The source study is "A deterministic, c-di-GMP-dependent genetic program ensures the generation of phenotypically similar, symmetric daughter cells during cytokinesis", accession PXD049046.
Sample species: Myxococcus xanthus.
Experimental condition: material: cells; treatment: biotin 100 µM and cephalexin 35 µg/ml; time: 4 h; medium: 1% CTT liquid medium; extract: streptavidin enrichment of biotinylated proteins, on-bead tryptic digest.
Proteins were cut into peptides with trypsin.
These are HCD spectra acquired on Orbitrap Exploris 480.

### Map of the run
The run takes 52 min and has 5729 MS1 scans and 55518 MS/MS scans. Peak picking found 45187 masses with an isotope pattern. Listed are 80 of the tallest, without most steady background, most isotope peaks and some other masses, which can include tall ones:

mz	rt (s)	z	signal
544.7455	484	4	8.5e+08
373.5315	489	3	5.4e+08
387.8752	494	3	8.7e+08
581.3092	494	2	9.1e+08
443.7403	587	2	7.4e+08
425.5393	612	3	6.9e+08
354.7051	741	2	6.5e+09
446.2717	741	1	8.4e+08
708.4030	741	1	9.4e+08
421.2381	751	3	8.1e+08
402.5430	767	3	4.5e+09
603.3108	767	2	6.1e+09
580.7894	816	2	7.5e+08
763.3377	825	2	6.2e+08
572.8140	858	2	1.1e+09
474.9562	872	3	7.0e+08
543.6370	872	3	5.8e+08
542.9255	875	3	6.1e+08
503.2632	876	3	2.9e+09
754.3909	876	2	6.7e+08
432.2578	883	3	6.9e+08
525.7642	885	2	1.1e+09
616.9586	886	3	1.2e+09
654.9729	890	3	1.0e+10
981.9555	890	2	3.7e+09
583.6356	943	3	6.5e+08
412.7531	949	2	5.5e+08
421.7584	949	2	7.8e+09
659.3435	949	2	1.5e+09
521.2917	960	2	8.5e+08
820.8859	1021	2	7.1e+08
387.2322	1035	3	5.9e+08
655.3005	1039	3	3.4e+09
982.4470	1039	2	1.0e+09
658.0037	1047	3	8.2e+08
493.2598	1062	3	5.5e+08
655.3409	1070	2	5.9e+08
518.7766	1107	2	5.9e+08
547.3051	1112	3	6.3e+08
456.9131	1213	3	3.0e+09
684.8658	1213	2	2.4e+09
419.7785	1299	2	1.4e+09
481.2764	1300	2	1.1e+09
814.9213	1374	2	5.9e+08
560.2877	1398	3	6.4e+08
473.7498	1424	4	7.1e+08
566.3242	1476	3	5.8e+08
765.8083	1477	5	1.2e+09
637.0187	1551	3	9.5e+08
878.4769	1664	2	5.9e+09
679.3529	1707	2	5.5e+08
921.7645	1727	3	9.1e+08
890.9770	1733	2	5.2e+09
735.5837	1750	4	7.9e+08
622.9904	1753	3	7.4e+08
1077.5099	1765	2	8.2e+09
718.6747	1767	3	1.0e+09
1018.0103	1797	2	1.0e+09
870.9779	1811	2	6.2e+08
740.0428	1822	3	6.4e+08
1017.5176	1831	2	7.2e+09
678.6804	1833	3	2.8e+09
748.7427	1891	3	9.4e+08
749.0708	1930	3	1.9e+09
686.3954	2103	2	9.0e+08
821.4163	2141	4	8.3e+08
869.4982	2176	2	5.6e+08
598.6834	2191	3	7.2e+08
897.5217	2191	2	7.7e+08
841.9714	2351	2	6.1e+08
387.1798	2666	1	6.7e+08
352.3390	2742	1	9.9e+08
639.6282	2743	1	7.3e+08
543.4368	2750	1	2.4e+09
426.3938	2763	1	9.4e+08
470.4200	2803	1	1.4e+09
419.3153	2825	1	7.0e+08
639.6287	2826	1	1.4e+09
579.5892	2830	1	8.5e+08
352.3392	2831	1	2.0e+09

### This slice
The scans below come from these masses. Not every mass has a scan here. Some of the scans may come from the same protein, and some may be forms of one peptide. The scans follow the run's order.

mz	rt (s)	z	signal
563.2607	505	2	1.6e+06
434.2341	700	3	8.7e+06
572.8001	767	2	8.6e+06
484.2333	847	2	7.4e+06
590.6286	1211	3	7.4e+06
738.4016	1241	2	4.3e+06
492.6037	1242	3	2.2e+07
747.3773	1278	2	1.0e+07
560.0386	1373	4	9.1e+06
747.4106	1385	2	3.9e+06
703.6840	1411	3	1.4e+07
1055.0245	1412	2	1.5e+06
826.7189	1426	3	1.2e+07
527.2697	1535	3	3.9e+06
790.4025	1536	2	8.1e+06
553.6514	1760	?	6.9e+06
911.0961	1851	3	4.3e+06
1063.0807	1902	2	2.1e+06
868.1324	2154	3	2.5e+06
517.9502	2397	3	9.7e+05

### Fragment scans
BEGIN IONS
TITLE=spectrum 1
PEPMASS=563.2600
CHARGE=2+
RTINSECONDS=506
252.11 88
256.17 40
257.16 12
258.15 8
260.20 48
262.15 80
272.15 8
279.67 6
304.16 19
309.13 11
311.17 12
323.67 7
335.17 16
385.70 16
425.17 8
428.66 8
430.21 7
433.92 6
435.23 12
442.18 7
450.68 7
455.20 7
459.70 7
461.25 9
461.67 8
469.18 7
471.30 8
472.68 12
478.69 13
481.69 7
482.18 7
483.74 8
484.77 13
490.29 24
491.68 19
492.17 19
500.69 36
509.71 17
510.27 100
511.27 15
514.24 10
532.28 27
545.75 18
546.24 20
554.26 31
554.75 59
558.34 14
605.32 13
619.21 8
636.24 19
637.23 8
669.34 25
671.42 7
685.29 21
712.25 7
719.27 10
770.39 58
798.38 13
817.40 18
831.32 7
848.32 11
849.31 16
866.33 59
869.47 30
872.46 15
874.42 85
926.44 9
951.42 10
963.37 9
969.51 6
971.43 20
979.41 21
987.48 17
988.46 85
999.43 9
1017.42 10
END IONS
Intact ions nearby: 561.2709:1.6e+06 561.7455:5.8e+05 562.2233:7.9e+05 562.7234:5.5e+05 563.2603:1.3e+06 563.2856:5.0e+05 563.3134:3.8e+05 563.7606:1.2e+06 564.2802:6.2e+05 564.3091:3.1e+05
Candidates:
* HNGPDDTELK 0.99
From: Glycine dehydrogenase (decarboxylating) (gcvP, Q1D7X2)
Assigned peaks: 260.20 y2 | 490.29 y4 | 605.32 y5 | 817.40 y7 | 874.42 y8 | 988.46 y9 | 252.11 b2 | 309.13 b3 | 636.24 b6 | 866.33 b8 | 979.41 b9 | 971.43 y9-NH3 | 619.21 b6-NH3 | 848.32 b8-H2O | 481.69 b9-NH3++ | 951.42 a9 | 554.26 precursor-H2O++ | 554.75 precursor-NH3++

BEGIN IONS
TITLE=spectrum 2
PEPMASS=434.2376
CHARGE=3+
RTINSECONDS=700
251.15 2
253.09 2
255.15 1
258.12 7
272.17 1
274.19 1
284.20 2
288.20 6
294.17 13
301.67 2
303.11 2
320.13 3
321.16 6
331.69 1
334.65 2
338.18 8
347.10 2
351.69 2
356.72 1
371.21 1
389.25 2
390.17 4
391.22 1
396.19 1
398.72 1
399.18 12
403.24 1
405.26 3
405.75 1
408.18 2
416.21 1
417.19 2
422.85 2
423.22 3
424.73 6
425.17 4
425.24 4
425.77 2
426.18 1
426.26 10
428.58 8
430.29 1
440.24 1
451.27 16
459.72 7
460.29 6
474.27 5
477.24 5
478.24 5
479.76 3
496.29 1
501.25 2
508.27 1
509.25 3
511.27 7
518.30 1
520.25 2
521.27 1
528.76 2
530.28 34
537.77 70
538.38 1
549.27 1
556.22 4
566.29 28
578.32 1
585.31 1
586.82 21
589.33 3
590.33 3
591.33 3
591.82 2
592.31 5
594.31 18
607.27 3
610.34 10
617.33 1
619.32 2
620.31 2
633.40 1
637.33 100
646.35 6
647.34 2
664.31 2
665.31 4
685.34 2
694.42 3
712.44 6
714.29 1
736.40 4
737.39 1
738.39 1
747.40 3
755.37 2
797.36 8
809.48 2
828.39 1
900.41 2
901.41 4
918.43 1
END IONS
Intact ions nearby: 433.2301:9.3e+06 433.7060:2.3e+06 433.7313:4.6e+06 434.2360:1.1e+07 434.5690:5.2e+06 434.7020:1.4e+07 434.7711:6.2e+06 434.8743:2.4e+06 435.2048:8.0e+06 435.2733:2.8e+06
Candidates:
* IIGVSEDAQGRR 0.99
From: Glycine dehydrogenase (decarboxylating) (gcvP, Q1D7X2)
Assigned peaks: 294.17 y5++ | 351.69 y6++ | 416.21 y7++ | 918.43 y8 | 459.72 y8++ | 509.25 y9++ | 537.77 y10++ | 594.31 y11++ | 284.20 b3 | 371.21 y3-NH3 | 685.34 y6-NH3 | 901.41 y8-NH3 | 528.76 y10-H2O++
Probably co-isolated: AC[Carbamidomethyl]ADIYR (2+), giving 303.11 b3 | 338.18 y2 | 451.27 y3 | 566.29 y4 | 637.33 y5 | 797.36 y6

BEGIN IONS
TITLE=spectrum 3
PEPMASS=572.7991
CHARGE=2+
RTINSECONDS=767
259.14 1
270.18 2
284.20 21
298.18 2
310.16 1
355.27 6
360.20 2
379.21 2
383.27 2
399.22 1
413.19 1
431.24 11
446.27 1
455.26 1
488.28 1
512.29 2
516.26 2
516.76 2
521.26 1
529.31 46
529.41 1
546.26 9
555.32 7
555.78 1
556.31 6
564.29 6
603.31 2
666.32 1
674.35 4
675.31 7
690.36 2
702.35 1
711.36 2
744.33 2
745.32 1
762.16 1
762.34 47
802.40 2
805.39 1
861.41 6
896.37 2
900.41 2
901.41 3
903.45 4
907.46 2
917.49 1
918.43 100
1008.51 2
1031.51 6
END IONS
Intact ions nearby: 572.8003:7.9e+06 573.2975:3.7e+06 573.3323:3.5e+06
Relative to scan 2, this peptide measures about 156.11 Da lighter. Shared peaks include scan 2's b3. Moved by the same mass, divided by the ion's charge: that scan's y8 to 762.34 (y7 here), y11++ to 516.26 (y10++ here).
Candidates:
* IIGVSEDAQGR 0.99
From: Glycine dehydrogenase (decarboxylating) (gcvP, Q1D7X2)
Assigned peaks: 360.20 y3 | 431.24 y4 | 546.26 y5 | 675.31 y6 | 762.34 y7 | 861.41 y8 | 918.43 y9 | 1031.51 y10 | 516.26 y10++ | 284.20 b3 | 383.27 b4 | 744.33 y7-H2O | 745.32 y7-NH3 | 900.41 y9-H2O | 901.41 y9-NH3 | 355.27 a4 | 564.29 precursor-NH3++ | 270.18 int IGV

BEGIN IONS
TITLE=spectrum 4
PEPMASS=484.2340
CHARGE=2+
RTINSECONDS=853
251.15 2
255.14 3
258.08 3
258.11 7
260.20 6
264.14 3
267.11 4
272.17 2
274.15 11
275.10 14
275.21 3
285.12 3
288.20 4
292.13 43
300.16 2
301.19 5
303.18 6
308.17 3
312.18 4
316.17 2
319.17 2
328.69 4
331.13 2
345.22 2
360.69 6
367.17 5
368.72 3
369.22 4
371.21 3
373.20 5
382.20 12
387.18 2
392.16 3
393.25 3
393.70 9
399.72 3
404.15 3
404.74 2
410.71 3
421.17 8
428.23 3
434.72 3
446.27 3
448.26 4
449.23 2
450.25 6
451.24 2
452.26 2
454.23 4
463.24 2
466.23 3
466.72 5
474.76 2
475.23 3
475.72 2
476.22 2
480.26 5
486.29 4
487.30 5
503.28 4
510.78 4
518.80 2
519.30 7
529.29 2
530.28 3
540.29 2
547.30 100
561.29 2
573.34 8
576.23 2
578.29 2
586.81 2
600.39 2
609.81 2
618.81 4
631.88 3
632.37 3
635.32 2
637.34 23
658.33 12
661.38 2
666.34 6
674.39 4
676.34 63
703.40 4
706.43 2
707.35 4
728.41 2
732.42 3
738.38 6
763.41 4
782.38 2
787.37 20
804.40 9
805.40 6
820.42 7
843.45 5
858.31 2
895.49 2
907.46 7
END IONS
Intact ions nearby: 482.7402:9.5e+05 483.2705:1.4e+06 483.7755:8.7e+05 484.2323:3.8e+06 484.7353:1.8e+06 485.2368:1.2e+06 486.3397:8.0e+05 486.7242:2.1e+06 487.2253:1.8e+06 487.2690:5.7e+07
Candidates:
* YQEPFAGR 0.99
From: Glycine dehydrogenase (decarboxylating) (gcvP, Q1D7X2)
Assigned peaks: 303.18 y3 | 450.25 y4 | 547.30 y5 | 274.15 y5++ | 676.34 y6 | 804.40 y7 | 292.13 b2 | 421.17 b3 | 530.28 y5-NH3 | 658.33 y6-H2O | 787.37 y7-NH3 | 393.70 y7-H2O++ | 275.10 b2-NH3 | 404.15 b3-NH3 | 264.14 a2 | 475.23 precursor-H2O++ | 475.72 precursor-NH3++ | 258.11 int QE | 316.17 int PFA

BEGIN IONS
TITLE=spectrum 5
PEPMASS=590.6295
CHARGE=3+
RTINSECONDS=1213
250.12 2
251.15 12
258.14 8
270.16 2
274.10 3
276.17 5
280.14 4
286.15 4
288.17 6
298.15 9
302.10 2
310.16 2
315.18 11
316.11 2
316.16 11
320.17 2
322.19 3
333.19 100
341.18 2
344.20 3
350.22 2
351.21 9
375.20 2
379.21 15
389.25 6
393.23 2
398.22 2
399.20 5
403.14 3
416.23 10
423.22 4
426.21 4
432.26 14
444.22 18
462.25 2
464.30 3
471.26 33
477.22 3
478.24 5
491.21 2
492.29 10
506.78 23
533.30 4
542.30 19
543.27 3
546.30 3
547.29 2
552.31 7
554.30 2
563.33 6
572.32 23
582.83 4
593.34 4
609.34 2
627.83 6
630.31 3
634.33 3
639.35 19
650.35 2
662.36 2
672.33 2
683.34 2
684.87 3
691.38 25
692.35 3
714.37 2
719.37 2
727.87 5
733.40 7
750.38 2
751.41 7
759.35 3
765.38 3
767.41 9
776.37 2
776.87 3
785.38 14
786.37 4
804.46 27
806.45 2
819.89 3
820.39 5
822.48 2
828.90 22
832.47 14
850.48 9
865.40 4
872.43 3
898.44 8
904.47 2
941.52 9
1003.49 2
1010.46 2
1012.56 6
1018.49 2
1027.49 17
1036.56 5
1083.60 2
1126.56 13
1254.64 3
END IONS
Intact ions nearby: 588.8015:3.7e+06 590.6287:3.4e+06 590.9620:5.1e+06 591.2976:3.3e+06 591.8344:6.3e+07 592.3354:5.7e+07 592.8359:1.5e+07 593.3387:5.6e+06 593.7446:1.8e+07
Candidates:
* LSDAEKVEMQSYITR 0.99
From: Uncharacterized protein (HNV28_18845, A0A4Y6C6Y9)
Assigned peaks: 276.17 y2 | 389.25 y3 | 552.31 y4 | 639.35 y5 | 320.17 y5++ | 767.41 y6 | 898.44 y7 | 1027.49 y8 | 1126.56 y9 | 1254.64 y10 | 627.83 y10++ | 692.35 y11++ | 727.87 y12++ | 785.38 y13++ | 828.90 y14++ | 872.43 b8 | 750.38 y6-NH3 | 375.20 y6-H2O++ | 1010.46 y8-NH3 | 683.34 y11-H2O++ | 776.37 y13-H2O++ | 776.87 y13-NH3++ | 819.89 y14-H2O++ | 820.39 y14-NH3++ | 274.10 int SDA | 316.11 int DAE | 403.14 int SDAE

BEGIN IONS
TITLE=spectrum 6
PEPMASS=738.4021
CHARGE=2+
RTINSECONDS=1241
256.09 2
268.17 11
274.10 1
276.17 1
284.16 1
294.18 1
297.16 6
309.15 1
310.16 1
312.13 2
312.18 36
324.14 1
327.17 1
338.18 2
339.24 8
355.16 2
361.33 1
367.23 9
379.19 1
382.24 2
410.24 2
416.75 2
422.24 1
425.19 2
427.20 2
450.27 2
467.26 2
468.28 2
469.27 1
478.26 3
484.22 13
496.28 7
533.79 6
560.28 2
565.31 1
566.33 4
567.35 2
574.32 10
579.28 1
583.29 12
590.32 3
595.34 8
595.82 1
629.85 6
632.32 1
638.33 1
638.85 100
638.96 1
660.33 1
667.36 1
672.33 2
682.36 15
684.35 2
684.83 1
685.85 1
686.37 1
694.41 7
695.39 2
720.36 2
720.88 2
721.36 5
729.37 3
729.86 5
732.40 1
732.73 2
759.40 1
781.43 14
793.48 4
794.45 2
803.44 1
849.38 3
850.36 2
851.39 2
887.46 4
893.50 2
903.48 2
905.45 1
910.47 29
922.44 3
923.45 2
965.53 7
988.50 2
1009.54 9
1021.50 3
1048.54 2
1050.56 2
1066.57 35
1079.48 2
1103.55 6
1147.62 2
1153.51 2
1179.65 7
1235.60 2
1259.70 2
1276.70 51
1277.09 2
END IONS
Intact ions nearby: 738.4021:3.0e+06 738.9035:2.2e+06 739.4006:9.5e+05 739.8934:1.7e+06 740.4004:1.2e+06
Candidates:
* AQPLGVEVVVGDHR 0.99
From: Glycine dehydrogenase (decarboxylating) (gcvP, Q1D7X2)
Assigned peaks: 312.18 y2 | 427.20 y3 | 484.22 y4 | 583.29 y5 | 682.36 y6 | 781.43 y7 | 910.47 y8 | 1009.54 y9 | 1066.57 y10 | 533.79 y10++ | 1179.65 y11 | 590.32 y11++ | 1276.70 y12 | 638.85 y12++ | 297.16 b3 | 410.24 b4 | 467.26 b5 | 566.33 b6 | 794.45 b8 | 893.50 b9 | 496.28 y9-H2O++ | 1048.54 y10-H2O | 629.85 y12-H2O++ | 382.24 a4 | 268.17 int PLG | 367.23 int PLGV | 595.34 int PLGVEV

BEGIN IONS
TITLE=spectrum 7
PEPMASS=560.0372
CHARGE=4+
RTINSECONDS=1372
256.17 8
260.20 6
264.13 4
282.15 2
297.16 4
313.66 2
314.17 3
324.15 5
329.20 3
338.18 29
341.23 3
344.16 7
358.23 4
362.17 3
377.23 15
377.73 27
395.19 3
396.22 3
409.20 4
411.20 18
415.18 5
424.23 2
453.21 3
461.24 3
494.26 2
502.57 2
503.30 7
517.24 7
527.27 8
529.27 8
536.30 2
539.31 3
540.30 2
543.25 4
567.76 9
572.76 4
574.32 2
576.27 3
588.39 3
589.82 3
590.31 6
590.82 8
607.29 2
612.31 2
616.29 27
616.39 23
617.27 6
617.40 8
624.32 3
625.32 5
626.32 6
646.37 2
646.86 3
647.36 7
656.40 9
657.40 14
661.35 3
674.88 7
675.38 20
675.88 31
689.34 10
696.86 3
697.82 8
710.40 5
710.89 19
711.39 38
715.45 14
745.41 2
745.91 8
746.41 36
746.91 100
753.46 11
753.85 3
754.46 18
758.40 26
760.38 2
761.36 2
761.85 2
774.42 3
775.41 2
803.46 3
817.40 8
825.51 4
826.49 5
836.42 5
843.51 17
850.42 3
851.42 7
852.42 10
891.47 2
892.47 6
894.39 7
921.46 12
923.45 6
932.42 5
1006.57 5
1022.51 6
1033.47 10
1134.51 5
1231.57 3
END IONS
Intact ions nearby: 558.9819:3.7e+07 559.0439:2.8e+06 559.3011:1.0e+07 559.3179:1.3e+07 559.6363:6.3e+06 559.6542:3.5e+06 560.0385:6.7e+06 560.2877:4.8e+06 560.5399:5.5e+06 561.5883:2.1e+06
Candidates:
* KFVGALVQYPTTDGAVHDYR 0.99
From: Glycine dehydrogenase (decarboxylating) (gcvP, Q1D7X2)
Assigned peaks: 338.18 y2 | 453.21 y3 | 689.34 y5 | 760.38 y6 | 817.40 y7 | 409.20 y7++ | 932.42 y8 | 1033.47 y9 | 517.24 y9++ | 1134.51 y10 | 567.76 y10++ | 1231.57 y11 | 616.29 y11++ | 411.20 y11+++ | 697.82 y12++ | 761.85 y13++ | 503.30 b5 | 616.39 b6 | 715.45 b7 | 358.23 b7++ | 843.51 b8 | 1006.57 b9 | 607.29 y11-H2O++ | 923.45 y17-NH3++ | 825.51 b8-H2O | 826.49 b8-NH3 | 588.39 a6 | 344.16 int YPT-H2O | 362.17 int YPT | 415.18 int PTTD
Probably co-isolated: VPAQMPPEAPPELVAK (3+), giving 396.22 b4 | 527.27 b5 | 624.32 b6 | 656.40 y6 | 850.42 b8

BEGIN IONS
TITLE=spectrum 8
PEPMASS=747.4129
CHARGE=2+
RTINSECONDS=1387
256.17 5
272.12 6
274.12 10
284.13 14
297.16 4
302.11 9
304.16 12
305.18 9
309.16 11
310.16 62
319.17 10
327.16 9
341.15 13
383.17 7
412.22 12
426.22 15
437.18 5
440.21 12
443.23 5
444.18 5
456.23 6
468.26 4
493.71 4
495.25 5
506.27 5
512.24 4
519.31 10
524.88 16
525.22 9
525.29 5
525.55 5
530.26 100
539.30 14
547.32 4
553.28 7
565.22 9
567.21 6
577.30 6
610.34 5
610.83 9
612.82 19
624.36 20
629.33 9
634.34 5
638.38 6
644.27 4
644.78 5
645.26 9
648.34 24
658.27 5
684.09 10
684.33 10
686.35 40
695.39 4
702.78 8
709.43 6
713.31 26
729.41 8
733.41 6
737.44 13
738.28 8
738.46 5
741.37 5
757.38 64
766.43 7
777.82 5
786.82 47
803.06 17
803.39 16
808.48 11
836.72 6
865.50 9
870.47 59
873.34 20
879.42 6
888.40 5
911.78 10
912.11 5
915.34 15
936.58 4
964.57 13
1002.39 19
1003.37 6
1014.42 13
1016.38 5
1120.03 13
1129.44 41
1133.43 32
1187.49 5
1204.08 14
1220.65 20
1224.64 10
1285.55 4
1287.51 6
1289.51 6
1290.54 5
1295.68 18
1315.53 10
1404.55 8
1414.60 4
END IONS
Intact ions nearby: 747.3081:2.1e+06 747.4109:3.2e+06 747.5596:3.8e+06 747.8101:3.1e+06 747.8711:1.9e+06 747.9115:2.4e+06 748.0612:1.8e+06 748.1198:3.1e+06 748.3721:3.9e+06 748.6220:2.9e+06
Candidates:
* VVAK[Biotin]LAGVPEER 0.90
From: ClpA/B family protein (MXAN_4178, Q1D4S0)
Assigned peaks: 304.16 y2 | 530.26 y4 | 629.33 y5 | 686.35 y6 | 757.38 y7 | 870.47 y8 | 1224.64 y9 | 612.82 y9++ | 1295.68 y10 | 648.34 y10++ | 624.36 b4 | 737.44 b5 | 808.48 b6 | 865.50 b7 | 964.57 b8 | 539.30 int AK[Biotin]L

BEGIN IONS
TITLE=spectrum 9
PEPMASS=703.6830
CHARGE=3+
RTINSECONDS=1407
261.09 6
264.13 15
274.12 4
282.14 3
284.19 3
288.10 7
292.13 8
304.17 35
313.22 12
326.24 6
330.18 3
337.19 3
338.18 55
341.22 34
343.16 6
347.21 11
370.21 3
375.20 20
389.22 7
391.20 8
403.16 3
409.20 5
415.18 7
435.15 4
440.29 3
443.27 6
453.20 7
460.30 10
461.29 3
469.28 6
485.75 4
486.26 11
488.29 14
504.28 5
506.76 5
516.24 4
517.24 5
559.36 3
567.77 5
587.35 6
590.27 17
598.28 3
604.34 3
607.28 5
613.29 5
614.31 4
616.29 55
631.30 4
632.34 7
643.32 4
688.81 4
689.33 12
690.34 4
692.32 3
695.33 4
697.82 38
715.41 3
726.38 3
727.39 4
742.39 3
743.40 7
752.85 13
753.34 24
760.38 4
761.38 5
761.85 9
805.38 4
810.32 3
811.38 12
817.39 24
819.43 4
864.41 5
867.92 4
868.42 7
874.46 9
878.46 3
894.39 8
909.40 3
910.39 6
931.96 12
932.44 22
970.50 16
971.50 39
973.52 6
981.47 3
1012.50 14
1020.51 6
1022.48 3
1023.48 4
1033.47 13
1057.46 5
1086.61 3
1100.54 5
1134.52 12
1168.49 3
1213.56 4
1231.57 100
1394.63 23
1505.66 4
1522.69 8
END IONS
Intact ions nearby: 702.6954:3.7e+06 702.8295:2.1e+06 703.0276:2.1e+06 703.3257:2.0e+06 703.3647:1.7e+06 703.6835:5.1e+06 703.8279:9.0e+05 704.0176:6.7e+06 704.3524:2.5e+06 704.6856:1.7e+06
Compared with scan 7, this peptide measures about 128.09 Da lighter. Shared peaks include scan 7's y9, y9++, y10, y10++, y11, y11++, y12++ and y13++. Shifted by that mass: scan 7's b5 to 375.20 (b4 here), b6 to 488.29 (b5 here), b7 to 587.35 (b6 here), b8 to 715.41 (b7 here).
Candidates:
* FVGALVQYPTTDGAVHDYR 0.99
From: Glycine dehydrogenase (decarboxylating) (gcvP, Q1D7X2)
Assigned peaks: 338.18 y2 | 453.20 y3 | 590.27 y4 | 689.33 y5 | 760.38 y6 | 817.39 y7 | 409.20 y7++ | 1033.47 y9 | 517.24 y9++ | 1134.52 y10 | 567.77 y10++ | 1231.57 y11 | 616.29 y11++ | 1394.63 y12 | 697.82 y12++ | 1522.69 y13 | 761.85 y13++ | 811.38 y14++ | 867.92 y15++ | 931.96 y17++ | 304.17 b3 | 375.20 b4 | 488.29 b5 | 587.35 b6 | 715.41 b7 | 1213.56 y11-H2O | 607.28 y11-H2O++ | 688.81 y12-H2O++ | 1505.66 y13-NH3 | 752.85 y13-H2O++ | 753.34 y13-NH3++ | 347.21 a4 | 559.36 a6 | 264.13 int QY-CO | 284.19 int ALV | 292.13 int QY | 341.22 int LVQ | 343.16 int DGAV | 391.20 int VQY | 415.18 int PTTD | 504.28 int LVQY
Probably co-isolated: SSMEPFLTYSSR (2+), giving 435.15 b4 | 613.29 y5 | 726.38 y6 | 970.50 y8

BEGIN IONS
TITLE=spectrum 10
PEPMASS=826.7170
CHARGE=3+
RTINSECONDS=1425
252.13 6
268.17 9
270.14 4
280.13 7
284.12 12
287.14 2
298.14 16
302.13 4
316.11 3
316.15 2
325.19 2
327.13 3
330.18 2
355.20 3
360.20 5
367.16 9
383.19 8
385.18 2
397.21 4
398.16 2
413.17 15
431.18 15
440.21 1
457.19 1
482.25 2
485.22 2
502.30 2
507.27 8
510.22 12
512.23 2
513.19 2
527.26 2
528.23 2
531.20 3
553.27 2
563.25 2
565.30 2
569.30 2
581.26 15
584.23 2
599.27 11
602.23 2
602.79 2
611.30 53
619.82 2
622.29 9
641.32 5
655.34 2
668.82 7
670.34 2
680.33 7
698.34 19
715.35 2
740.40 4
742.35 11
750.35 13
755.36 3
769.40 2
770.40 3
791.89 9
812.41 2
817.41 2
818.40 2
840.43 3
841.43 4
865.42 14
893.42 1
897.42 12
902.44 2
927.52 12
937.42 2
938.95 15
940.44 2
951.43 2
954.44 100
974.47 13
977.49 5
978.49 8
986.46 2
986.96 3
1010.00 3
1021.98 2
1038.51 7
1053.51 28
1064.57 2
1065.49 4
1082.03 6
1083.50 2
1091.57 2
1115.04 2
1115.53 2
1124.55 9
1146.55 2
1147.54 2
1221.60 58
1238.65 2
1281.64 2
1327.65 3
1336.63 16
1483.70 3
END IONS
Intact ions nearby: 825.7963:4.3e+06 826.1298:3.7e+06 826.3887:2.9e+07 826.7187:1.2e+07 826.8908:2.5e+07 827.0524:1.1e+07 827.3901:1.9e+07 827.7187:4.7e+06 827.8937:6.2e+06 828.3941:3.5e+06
Candidates:
* GEESGAAFFVSDGC[Carbamidomethyl]HPQTVEVVR 0.99
From: Glycine dehydrogenase (decarboxylating) (gcvP, Q1D7X2)
Assigned peaks: 502.30 y4 | 927.52 y8 | 1064.57 y9 | 1281.64 y11 | 641.32 y11++ | 1483.70 y13 | 742.35 y13++ | 791.89 y14++ | 865.42 y15++ | 938.95 y16++ | 974.47 y17++ | 1010.00 y18++ | 1038.51 y19++ | 1082.03 y20++ | 1146.55 y21++ | 316.11 b3 | 531.20 b6 | 602.23 b7 | 513.19 b6-H2O | 584.23 b7-H2O
Probably co-isolated: ESVDPAVGFQDFQGR (2+), giving 316.15 b3 | 360.20 y3 | 431.18 b4 | 507.27 y4 | 599.27 b6 | 622.29 y5 | 698.34 b7 | 750.35 y6 | 755.36 b8 | 897.42 y7 | 954.44 y8 | 1053.51 y9 | 1124.55 y10 | 1221.60 y11 | 1336.63 y12

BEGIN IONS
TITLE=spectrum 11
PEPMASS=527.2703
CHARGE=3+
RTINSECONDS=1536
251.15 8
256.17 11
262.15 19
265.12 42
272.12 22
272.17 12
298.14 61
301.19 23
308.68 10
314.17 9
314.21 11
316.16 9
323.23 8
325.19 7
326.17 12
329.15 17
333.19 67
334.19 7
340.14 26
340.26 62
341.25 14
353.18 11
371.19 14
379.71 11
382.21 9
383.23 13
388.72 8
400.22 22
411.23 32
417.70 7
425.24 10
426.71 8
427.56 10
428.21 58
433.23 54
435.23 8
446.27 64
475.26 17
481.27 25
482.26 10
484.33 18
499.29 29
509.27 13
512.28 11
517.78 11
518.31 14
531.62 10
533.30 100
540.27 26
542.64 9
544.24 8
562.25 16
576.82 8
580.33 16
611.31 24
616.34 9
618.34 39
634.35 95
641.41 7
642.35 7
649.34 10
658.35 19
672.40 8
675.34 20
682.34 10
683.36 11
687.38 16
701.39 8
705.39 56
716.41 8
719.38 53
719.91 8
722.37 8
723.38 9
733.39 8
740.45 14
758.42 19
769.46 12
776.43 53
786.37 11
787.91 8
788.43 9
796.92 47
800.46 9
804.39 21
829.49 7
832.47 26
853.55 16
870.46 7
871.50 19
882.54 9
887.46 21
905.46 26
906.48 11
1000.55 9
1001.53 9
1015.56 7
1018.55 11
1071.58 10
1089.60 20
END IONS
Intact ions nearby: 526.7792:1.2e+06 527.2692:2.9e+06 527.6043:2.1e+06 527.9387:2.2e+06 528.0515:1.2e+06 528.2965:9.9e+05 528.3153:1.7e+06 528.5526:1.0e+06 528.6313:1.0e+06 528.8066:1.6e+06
Candidates:
* YTPEALEAATSLASR 0.99
From: ClpA/B family protein (MXAN_4178, Q1D4S0)
Assigned peaks: 262.15 y2 | 333.19 y3 | 446.27 y4 | 533.30 y5 | 634.35 y6 | 705.39 y7 | 776.43 y8 | 388.72 y8++ | 905.46 y9 | 1018.55 y10 | 1089.60 y11 | 658.35 y13++ | 265.12 b2 | 562.25 b5 | 804.39 b7 | 316.16 y3-NH3 | 616.34 y6-H2O | 308.68 y6-H2O++ | 687.38 y7-H2O | 758.42 y8-H2O | 379.71 y8-H2O++ | 887.46 y9-H2O | 1000.55 y10-H2O | 1001.53 y10-NH3 | 1071.58 y11-H2O | 649.34 y13-H2O++ | 544.24 b5-H2O | 786.37 b7-H2O | 272.12 int EAA | 298.14 int PEA | 314.17 int EAL | 411.23 int PEAL | 540.27 int PEALE | 611.31 int PEALEA

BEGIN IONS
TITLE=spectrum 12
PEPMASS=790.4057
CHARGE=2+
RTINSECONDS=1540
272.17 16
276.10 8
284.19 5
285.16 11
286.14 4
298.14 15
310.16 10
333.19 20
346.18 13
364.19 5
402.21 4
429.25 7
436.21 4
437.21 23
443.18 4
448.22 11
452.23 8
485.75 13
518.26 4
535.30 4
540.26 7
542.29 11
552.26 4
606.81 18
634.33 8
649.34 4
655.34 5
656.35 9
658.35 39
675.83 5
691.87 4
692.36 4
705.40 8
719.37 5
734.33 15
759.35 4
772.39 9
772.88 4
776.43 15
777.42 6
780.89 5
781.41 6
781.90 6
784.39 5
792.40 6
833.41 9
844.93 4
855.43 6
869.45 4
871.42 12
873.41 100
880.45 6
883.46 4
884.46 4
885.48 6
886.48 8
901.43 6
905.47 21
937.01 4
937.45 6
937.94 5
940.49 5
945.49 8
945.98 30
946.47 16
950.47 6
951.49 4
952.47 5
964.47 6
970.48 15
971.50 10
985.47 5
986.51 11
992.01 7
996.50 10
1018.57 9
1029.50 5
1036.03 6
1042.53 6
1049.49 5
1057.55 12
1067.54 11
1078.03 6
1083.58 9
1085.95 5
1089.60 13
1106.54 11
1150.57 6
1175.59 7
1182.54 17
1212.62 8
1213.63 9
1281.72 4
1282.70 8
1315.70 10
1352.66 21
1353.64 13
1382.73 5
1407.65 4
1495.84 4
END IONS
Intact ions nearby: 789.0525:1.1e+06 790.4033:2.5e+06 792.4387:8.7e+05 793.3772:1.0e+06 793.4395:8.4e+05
Same neutral mass as scan 11, in a different charge state and at about the same time. The peaks in common include scan 11's y3, y7, y8, y9, y10, y11 and y13++.
Candidates:
* YTPEALEAATSLASR 0.90
From: ClpA/B family protein (MXAN_4178, Q1D4S0)
Assigned peaks: 333.19 y3 | 705.40 y7 | 776.43 y8 | 905.47 y9 | 1018.57 y10 | 1089.60 y11 | 1315.70 y13 | 658.35 y13++ | 946.47 b9 | 429.25 y4-NH3 | 649.34 y13-H2O++ | 1029.50 b10-H2O | 781.41 precursor-H2O++ | 781.90 precursor-NH3++

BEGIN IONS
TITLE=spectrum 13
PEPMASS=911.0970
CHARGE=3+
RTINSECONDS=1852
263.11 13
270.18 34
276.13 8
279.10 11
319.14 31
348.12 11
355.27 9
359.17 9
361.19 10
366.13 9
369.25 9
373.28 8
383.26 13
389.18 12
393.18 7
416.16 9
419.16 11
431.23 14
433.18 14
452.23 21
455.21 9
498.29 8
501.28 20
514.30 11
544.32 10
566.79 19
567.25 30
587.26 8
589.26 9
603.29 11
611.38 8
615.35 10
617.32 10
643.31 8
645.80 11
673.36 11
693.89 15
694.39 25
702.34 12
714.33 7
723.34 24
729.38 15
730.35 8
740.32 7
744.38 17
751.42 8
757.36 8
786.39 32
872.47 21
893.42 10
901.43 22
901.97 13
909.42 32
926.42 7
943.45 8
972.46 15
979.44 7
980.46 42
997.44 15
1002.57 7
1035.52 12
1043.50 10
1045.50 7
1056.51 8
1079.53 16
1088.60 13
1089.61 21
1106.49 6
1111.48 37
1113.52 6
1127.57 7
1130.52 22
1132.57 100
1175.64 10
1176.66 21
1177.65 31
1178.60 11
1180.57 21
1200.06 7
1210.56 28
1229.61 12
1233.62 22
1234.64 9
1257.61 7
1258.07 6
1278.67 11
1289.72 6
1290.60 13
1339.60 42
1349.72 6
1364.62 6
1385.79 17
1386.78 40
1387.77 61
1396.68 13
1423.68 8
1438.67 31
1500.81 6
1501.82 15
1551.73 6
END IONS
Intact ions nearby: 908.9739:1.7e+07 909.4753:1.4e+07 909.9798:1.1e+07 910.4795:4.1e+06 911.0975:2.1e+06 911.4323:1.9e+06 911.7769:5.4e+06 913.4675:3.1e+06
Candidates:
* NVFQNPGWYTQYTPYQAEIAQGR 0.99
From: Glycine dehydrogenase (decarboxylating) (gcvP, Q1D7X2)
Assigned peaks: 431.23 y4 | 544.32 y5 | 673.36 y6 | 872.47 y8 | 1035.52 y9 | 1132.57 y10 | 566.79 y10++ | 1233.62 y11 | 617.32 y11++ | 1396.68 y12 | 361.19 b3 | 603.29 b5 | 757.36 b7 | 943.45 b8 | 1106.49 b9 | 1056.51 y18-NH3++ | 1113.52 y19-NH3++ | 740.32 b7-NH3 | 926.42 b8-NH3
Probably co-isolated: IGVIVEVNC[Carbamidomethyl]ETDFVAR (2+), giving 270.18 b3 | 383.26 b4 | 611.38 b6 | 997.44 y8 | 1111.48 y9 | 1210.56 y10 | 1339.60 y11 | 1438.67 y12

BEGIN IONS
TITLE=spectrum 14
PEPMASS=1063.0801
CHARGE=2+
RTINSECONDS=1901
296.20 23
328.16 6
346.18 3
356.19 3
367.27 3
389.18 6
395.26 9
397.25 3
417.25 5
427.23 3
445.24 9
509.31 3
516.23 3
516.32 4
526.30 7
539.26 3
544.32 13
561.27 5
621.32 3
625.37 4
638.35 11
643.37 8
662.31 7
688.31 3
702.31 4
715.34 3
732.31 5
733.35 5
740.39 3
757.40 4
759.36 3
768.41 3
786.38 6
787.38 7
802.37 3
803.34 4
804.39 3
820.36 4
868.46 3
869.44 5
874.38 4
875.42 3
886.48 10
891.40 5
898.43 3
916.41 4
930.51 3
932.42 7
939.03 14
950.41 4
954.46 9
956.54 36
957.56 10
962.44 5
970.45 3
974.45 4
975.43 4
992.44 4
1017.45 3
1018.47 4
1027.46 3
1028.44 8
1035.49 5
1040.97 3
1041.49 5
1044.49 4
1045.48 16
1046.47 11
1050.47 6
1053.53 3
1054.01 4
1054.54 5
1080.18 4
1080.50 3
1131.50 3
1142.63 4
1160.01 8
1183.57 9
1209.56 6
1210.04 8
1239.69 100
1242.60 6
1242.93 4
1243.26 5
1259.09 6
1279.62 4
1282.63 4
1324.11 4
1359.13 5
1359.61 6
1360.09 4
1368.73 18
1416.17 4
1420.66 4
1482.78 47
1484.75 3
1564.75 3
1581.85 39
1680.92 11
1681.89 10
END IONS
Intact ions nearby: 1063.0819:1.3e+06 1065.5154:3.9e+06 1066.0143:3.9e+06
Candidates:
* FTPVVVNEPSVPETVEILR 0.99
From: ClpA/B family protein (MXAN_4178, Q1D4S0)
Assigned peaks: 956.54 y8 | 1142.63 y10 | 1239.69 y11 | 1368.73 y12 | 1482.78 y13 | 1581.85 y14 | 1680.92 y15 | 939.03 y17++ | 346.18 b3 | 445.24 b4 | 544.32 b5 | 643.37 b6 | 886.48 b8 | 930.51 y17-NH3++ | 328.16 b3-H2O | 427.23 b4-H2O | 526.30 b5-H2O | 625.37 b6-H2O | 740.39 b7-NH3 | 868.46 b8-H2O | 869.44 b8-NH3 | 1053.53 b10-NH3 | 417.25 a4 | 516.32 a5 | 296.20 int PVV | 395.26 int PVVV | 397.25 int TPVV | 509.31 int PVVVN | 638.35 int PVVVNE
Probably co-isolated: GANILAEVVGYGANSDAYHVTQPAPEGEGAAR (3+), giving 356.19 b4 | 786.38 y8 | 954.46 y10 | 1183.57 y12

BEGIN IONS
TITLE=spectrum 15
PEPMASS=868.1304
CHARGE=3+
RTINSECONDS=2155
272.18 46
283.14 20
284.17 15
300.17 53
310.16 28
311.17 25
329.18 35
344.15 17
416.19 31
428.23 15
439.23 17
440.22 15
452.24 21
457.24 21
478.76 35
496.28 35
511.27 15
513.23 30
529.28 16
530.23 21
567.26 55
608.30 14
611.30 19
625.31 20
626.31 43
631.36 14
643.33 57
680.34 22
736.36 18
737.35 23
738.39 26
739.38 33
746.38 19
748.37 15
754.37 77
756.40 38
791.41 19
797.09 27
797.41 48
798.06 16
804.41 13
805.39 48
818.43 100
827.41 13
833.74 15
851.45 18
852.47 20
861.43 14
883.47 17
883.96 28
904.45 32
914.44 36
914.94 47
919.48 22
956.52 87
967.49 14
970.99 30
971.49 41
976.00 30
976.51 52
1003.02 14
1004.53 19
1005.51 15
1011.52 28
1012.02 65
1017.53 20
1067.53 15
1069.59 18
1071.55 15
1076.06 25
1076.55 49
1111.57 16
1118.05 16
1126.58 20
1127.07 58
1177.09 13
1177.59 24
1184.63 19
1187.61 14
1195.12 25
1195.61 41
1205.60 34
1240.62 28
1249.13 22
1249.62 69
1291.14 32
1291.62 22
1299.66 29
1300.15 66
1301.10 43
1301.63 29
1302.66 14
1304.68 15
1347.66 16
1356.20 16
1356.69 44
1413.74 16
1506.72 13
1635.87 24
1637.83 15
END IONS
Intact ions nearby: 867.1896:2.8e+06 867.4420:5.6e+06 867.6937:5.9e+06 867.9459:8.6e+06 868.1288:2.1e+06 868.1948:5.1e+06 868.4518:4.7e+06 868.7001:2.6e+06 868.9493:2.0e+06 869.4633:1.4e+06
Candidates:
* LVPANTELQPK[Biotin]DLPIDSLFHK at M+1 0.25
* LVPAN[Deamidated]TELQPK[Biotin]DLPIDSLFHK 0.15
From: Uncharacterized protein (HNV28_18845, A0A4Y6C6Y9), if the peptide is right
Assigned peaks (top candidate): 284.17 y2 | 631.36 y5 | 746.38 y6 | 956.52 y8 | 478.76 y8++ | 1184.63 y10 | 1635.87 y12 | 818.43 y12++ | 1195.12 y19++ | 1195.61 y19++ iso1

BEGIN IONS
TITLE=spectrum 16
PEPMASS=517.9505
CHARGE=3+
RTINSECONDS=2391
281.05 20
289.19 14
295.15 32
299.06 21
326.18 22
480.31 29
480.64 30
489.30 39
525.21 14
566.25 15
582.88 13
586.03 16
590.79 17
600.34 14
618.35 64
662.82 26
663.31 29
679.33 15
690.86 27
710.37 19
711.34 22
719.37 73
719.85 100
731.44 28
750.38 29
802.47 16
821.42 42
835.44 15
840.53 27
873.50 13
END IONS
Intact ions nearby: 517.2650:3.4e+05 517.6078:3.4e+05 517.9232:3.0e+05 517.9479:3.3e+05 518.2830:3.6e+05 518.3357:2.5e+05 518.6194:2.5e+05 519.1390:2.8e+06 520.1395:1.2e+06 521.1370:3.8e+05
Candidates:
* GEHELLAALESIAAK 0.99
From: Glycine dehydrogenase (decarboxylating) (gcvP, Q1D7X2)
Assigned peaks: 289.19 y3 | 489.30 y5 | 618.35 y6 | 731.44 y7 | 802.47 y8 | 873.50 y9 | 566.25 b5 | 679.33 b6 | 750.38 b7 | 821.42 b8 | 600.34 y6-H2O

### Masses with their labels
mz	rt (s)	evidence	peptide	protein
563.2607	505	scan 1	HNGPDDTELK	gcvP
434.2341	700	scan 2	IIGVSEDAQGRR	gcvP
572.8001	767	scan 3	IIGVSEDAQGR	gcvP
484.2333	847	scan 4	YQEPFAGR	gcvP
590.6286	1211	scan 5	LSDAEKVEMQSYITR	Uncharacterized protein (A0A4Y6C6Y9)
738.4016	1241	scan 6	AQPLGVEVVVGDHR	gcvP
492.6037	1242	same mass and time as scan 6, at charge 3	AQPLGVEVVVGDHR	gcvP
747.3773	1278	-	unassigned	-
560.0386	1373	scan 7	KFVGALVQYPTTDGAVHDYR	gcvP
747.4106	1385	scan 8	VVAK[Biotin]LAGVPEER	ClpA/B family protein (Q1D4S0)
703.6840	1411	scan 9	FVGALVQYPTTDGAVHDYR	gcvP
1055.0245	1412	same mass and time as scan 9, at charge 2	FVGALVQYPTTDGAVHDYR	gcvP
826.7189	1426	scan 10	GEESGAAFFVSDGC[Carbamidomethyl]HPQTVEVVR	gcvP
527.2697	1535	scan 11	YTPEALEAATSLASR	ClpA/B family protein (Q1D4S0)
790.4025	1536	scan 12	YTPEALEAATSLASR	ClpA/B family protein (Q1D4S0)
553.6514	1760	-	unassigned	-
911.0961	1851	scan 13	NVFQNPGWYTQYTPYQAEIAQGR	gcvP
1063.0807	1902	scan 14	FTPVVVNEPSVPETVEILR	ClpA/B family protein (Q1D4S0)
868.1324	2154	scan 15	LVPANTELQPK[Biotin]DLPIDSLFHK at M+1 (only a guess)	Uncharacterized protein (A0A4Y6C6Y9), if the peptide is right
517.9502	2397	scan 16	GEHELLAALESIAAK	gcvP

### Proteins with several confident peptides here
- Scans 1, 2, 3, 4, 6, 7, 9, 10, 13 and 16: 10 peptides of Glycine dehydrogenase (decarboxylating) (gcvP, Q1D7X2). These scans cover residues 7-24, 60-74, 98-120, 165-187, 190-203, 211-230 and 301-312 of its 971 residues.
- Scans 8, 11, 12 and 14: 3 peptides of ClpA/B family protein (MXAN_4178, Q1D4S0). These scans cover residues 428-446, 460-474 and 512-523 of its 839 residues.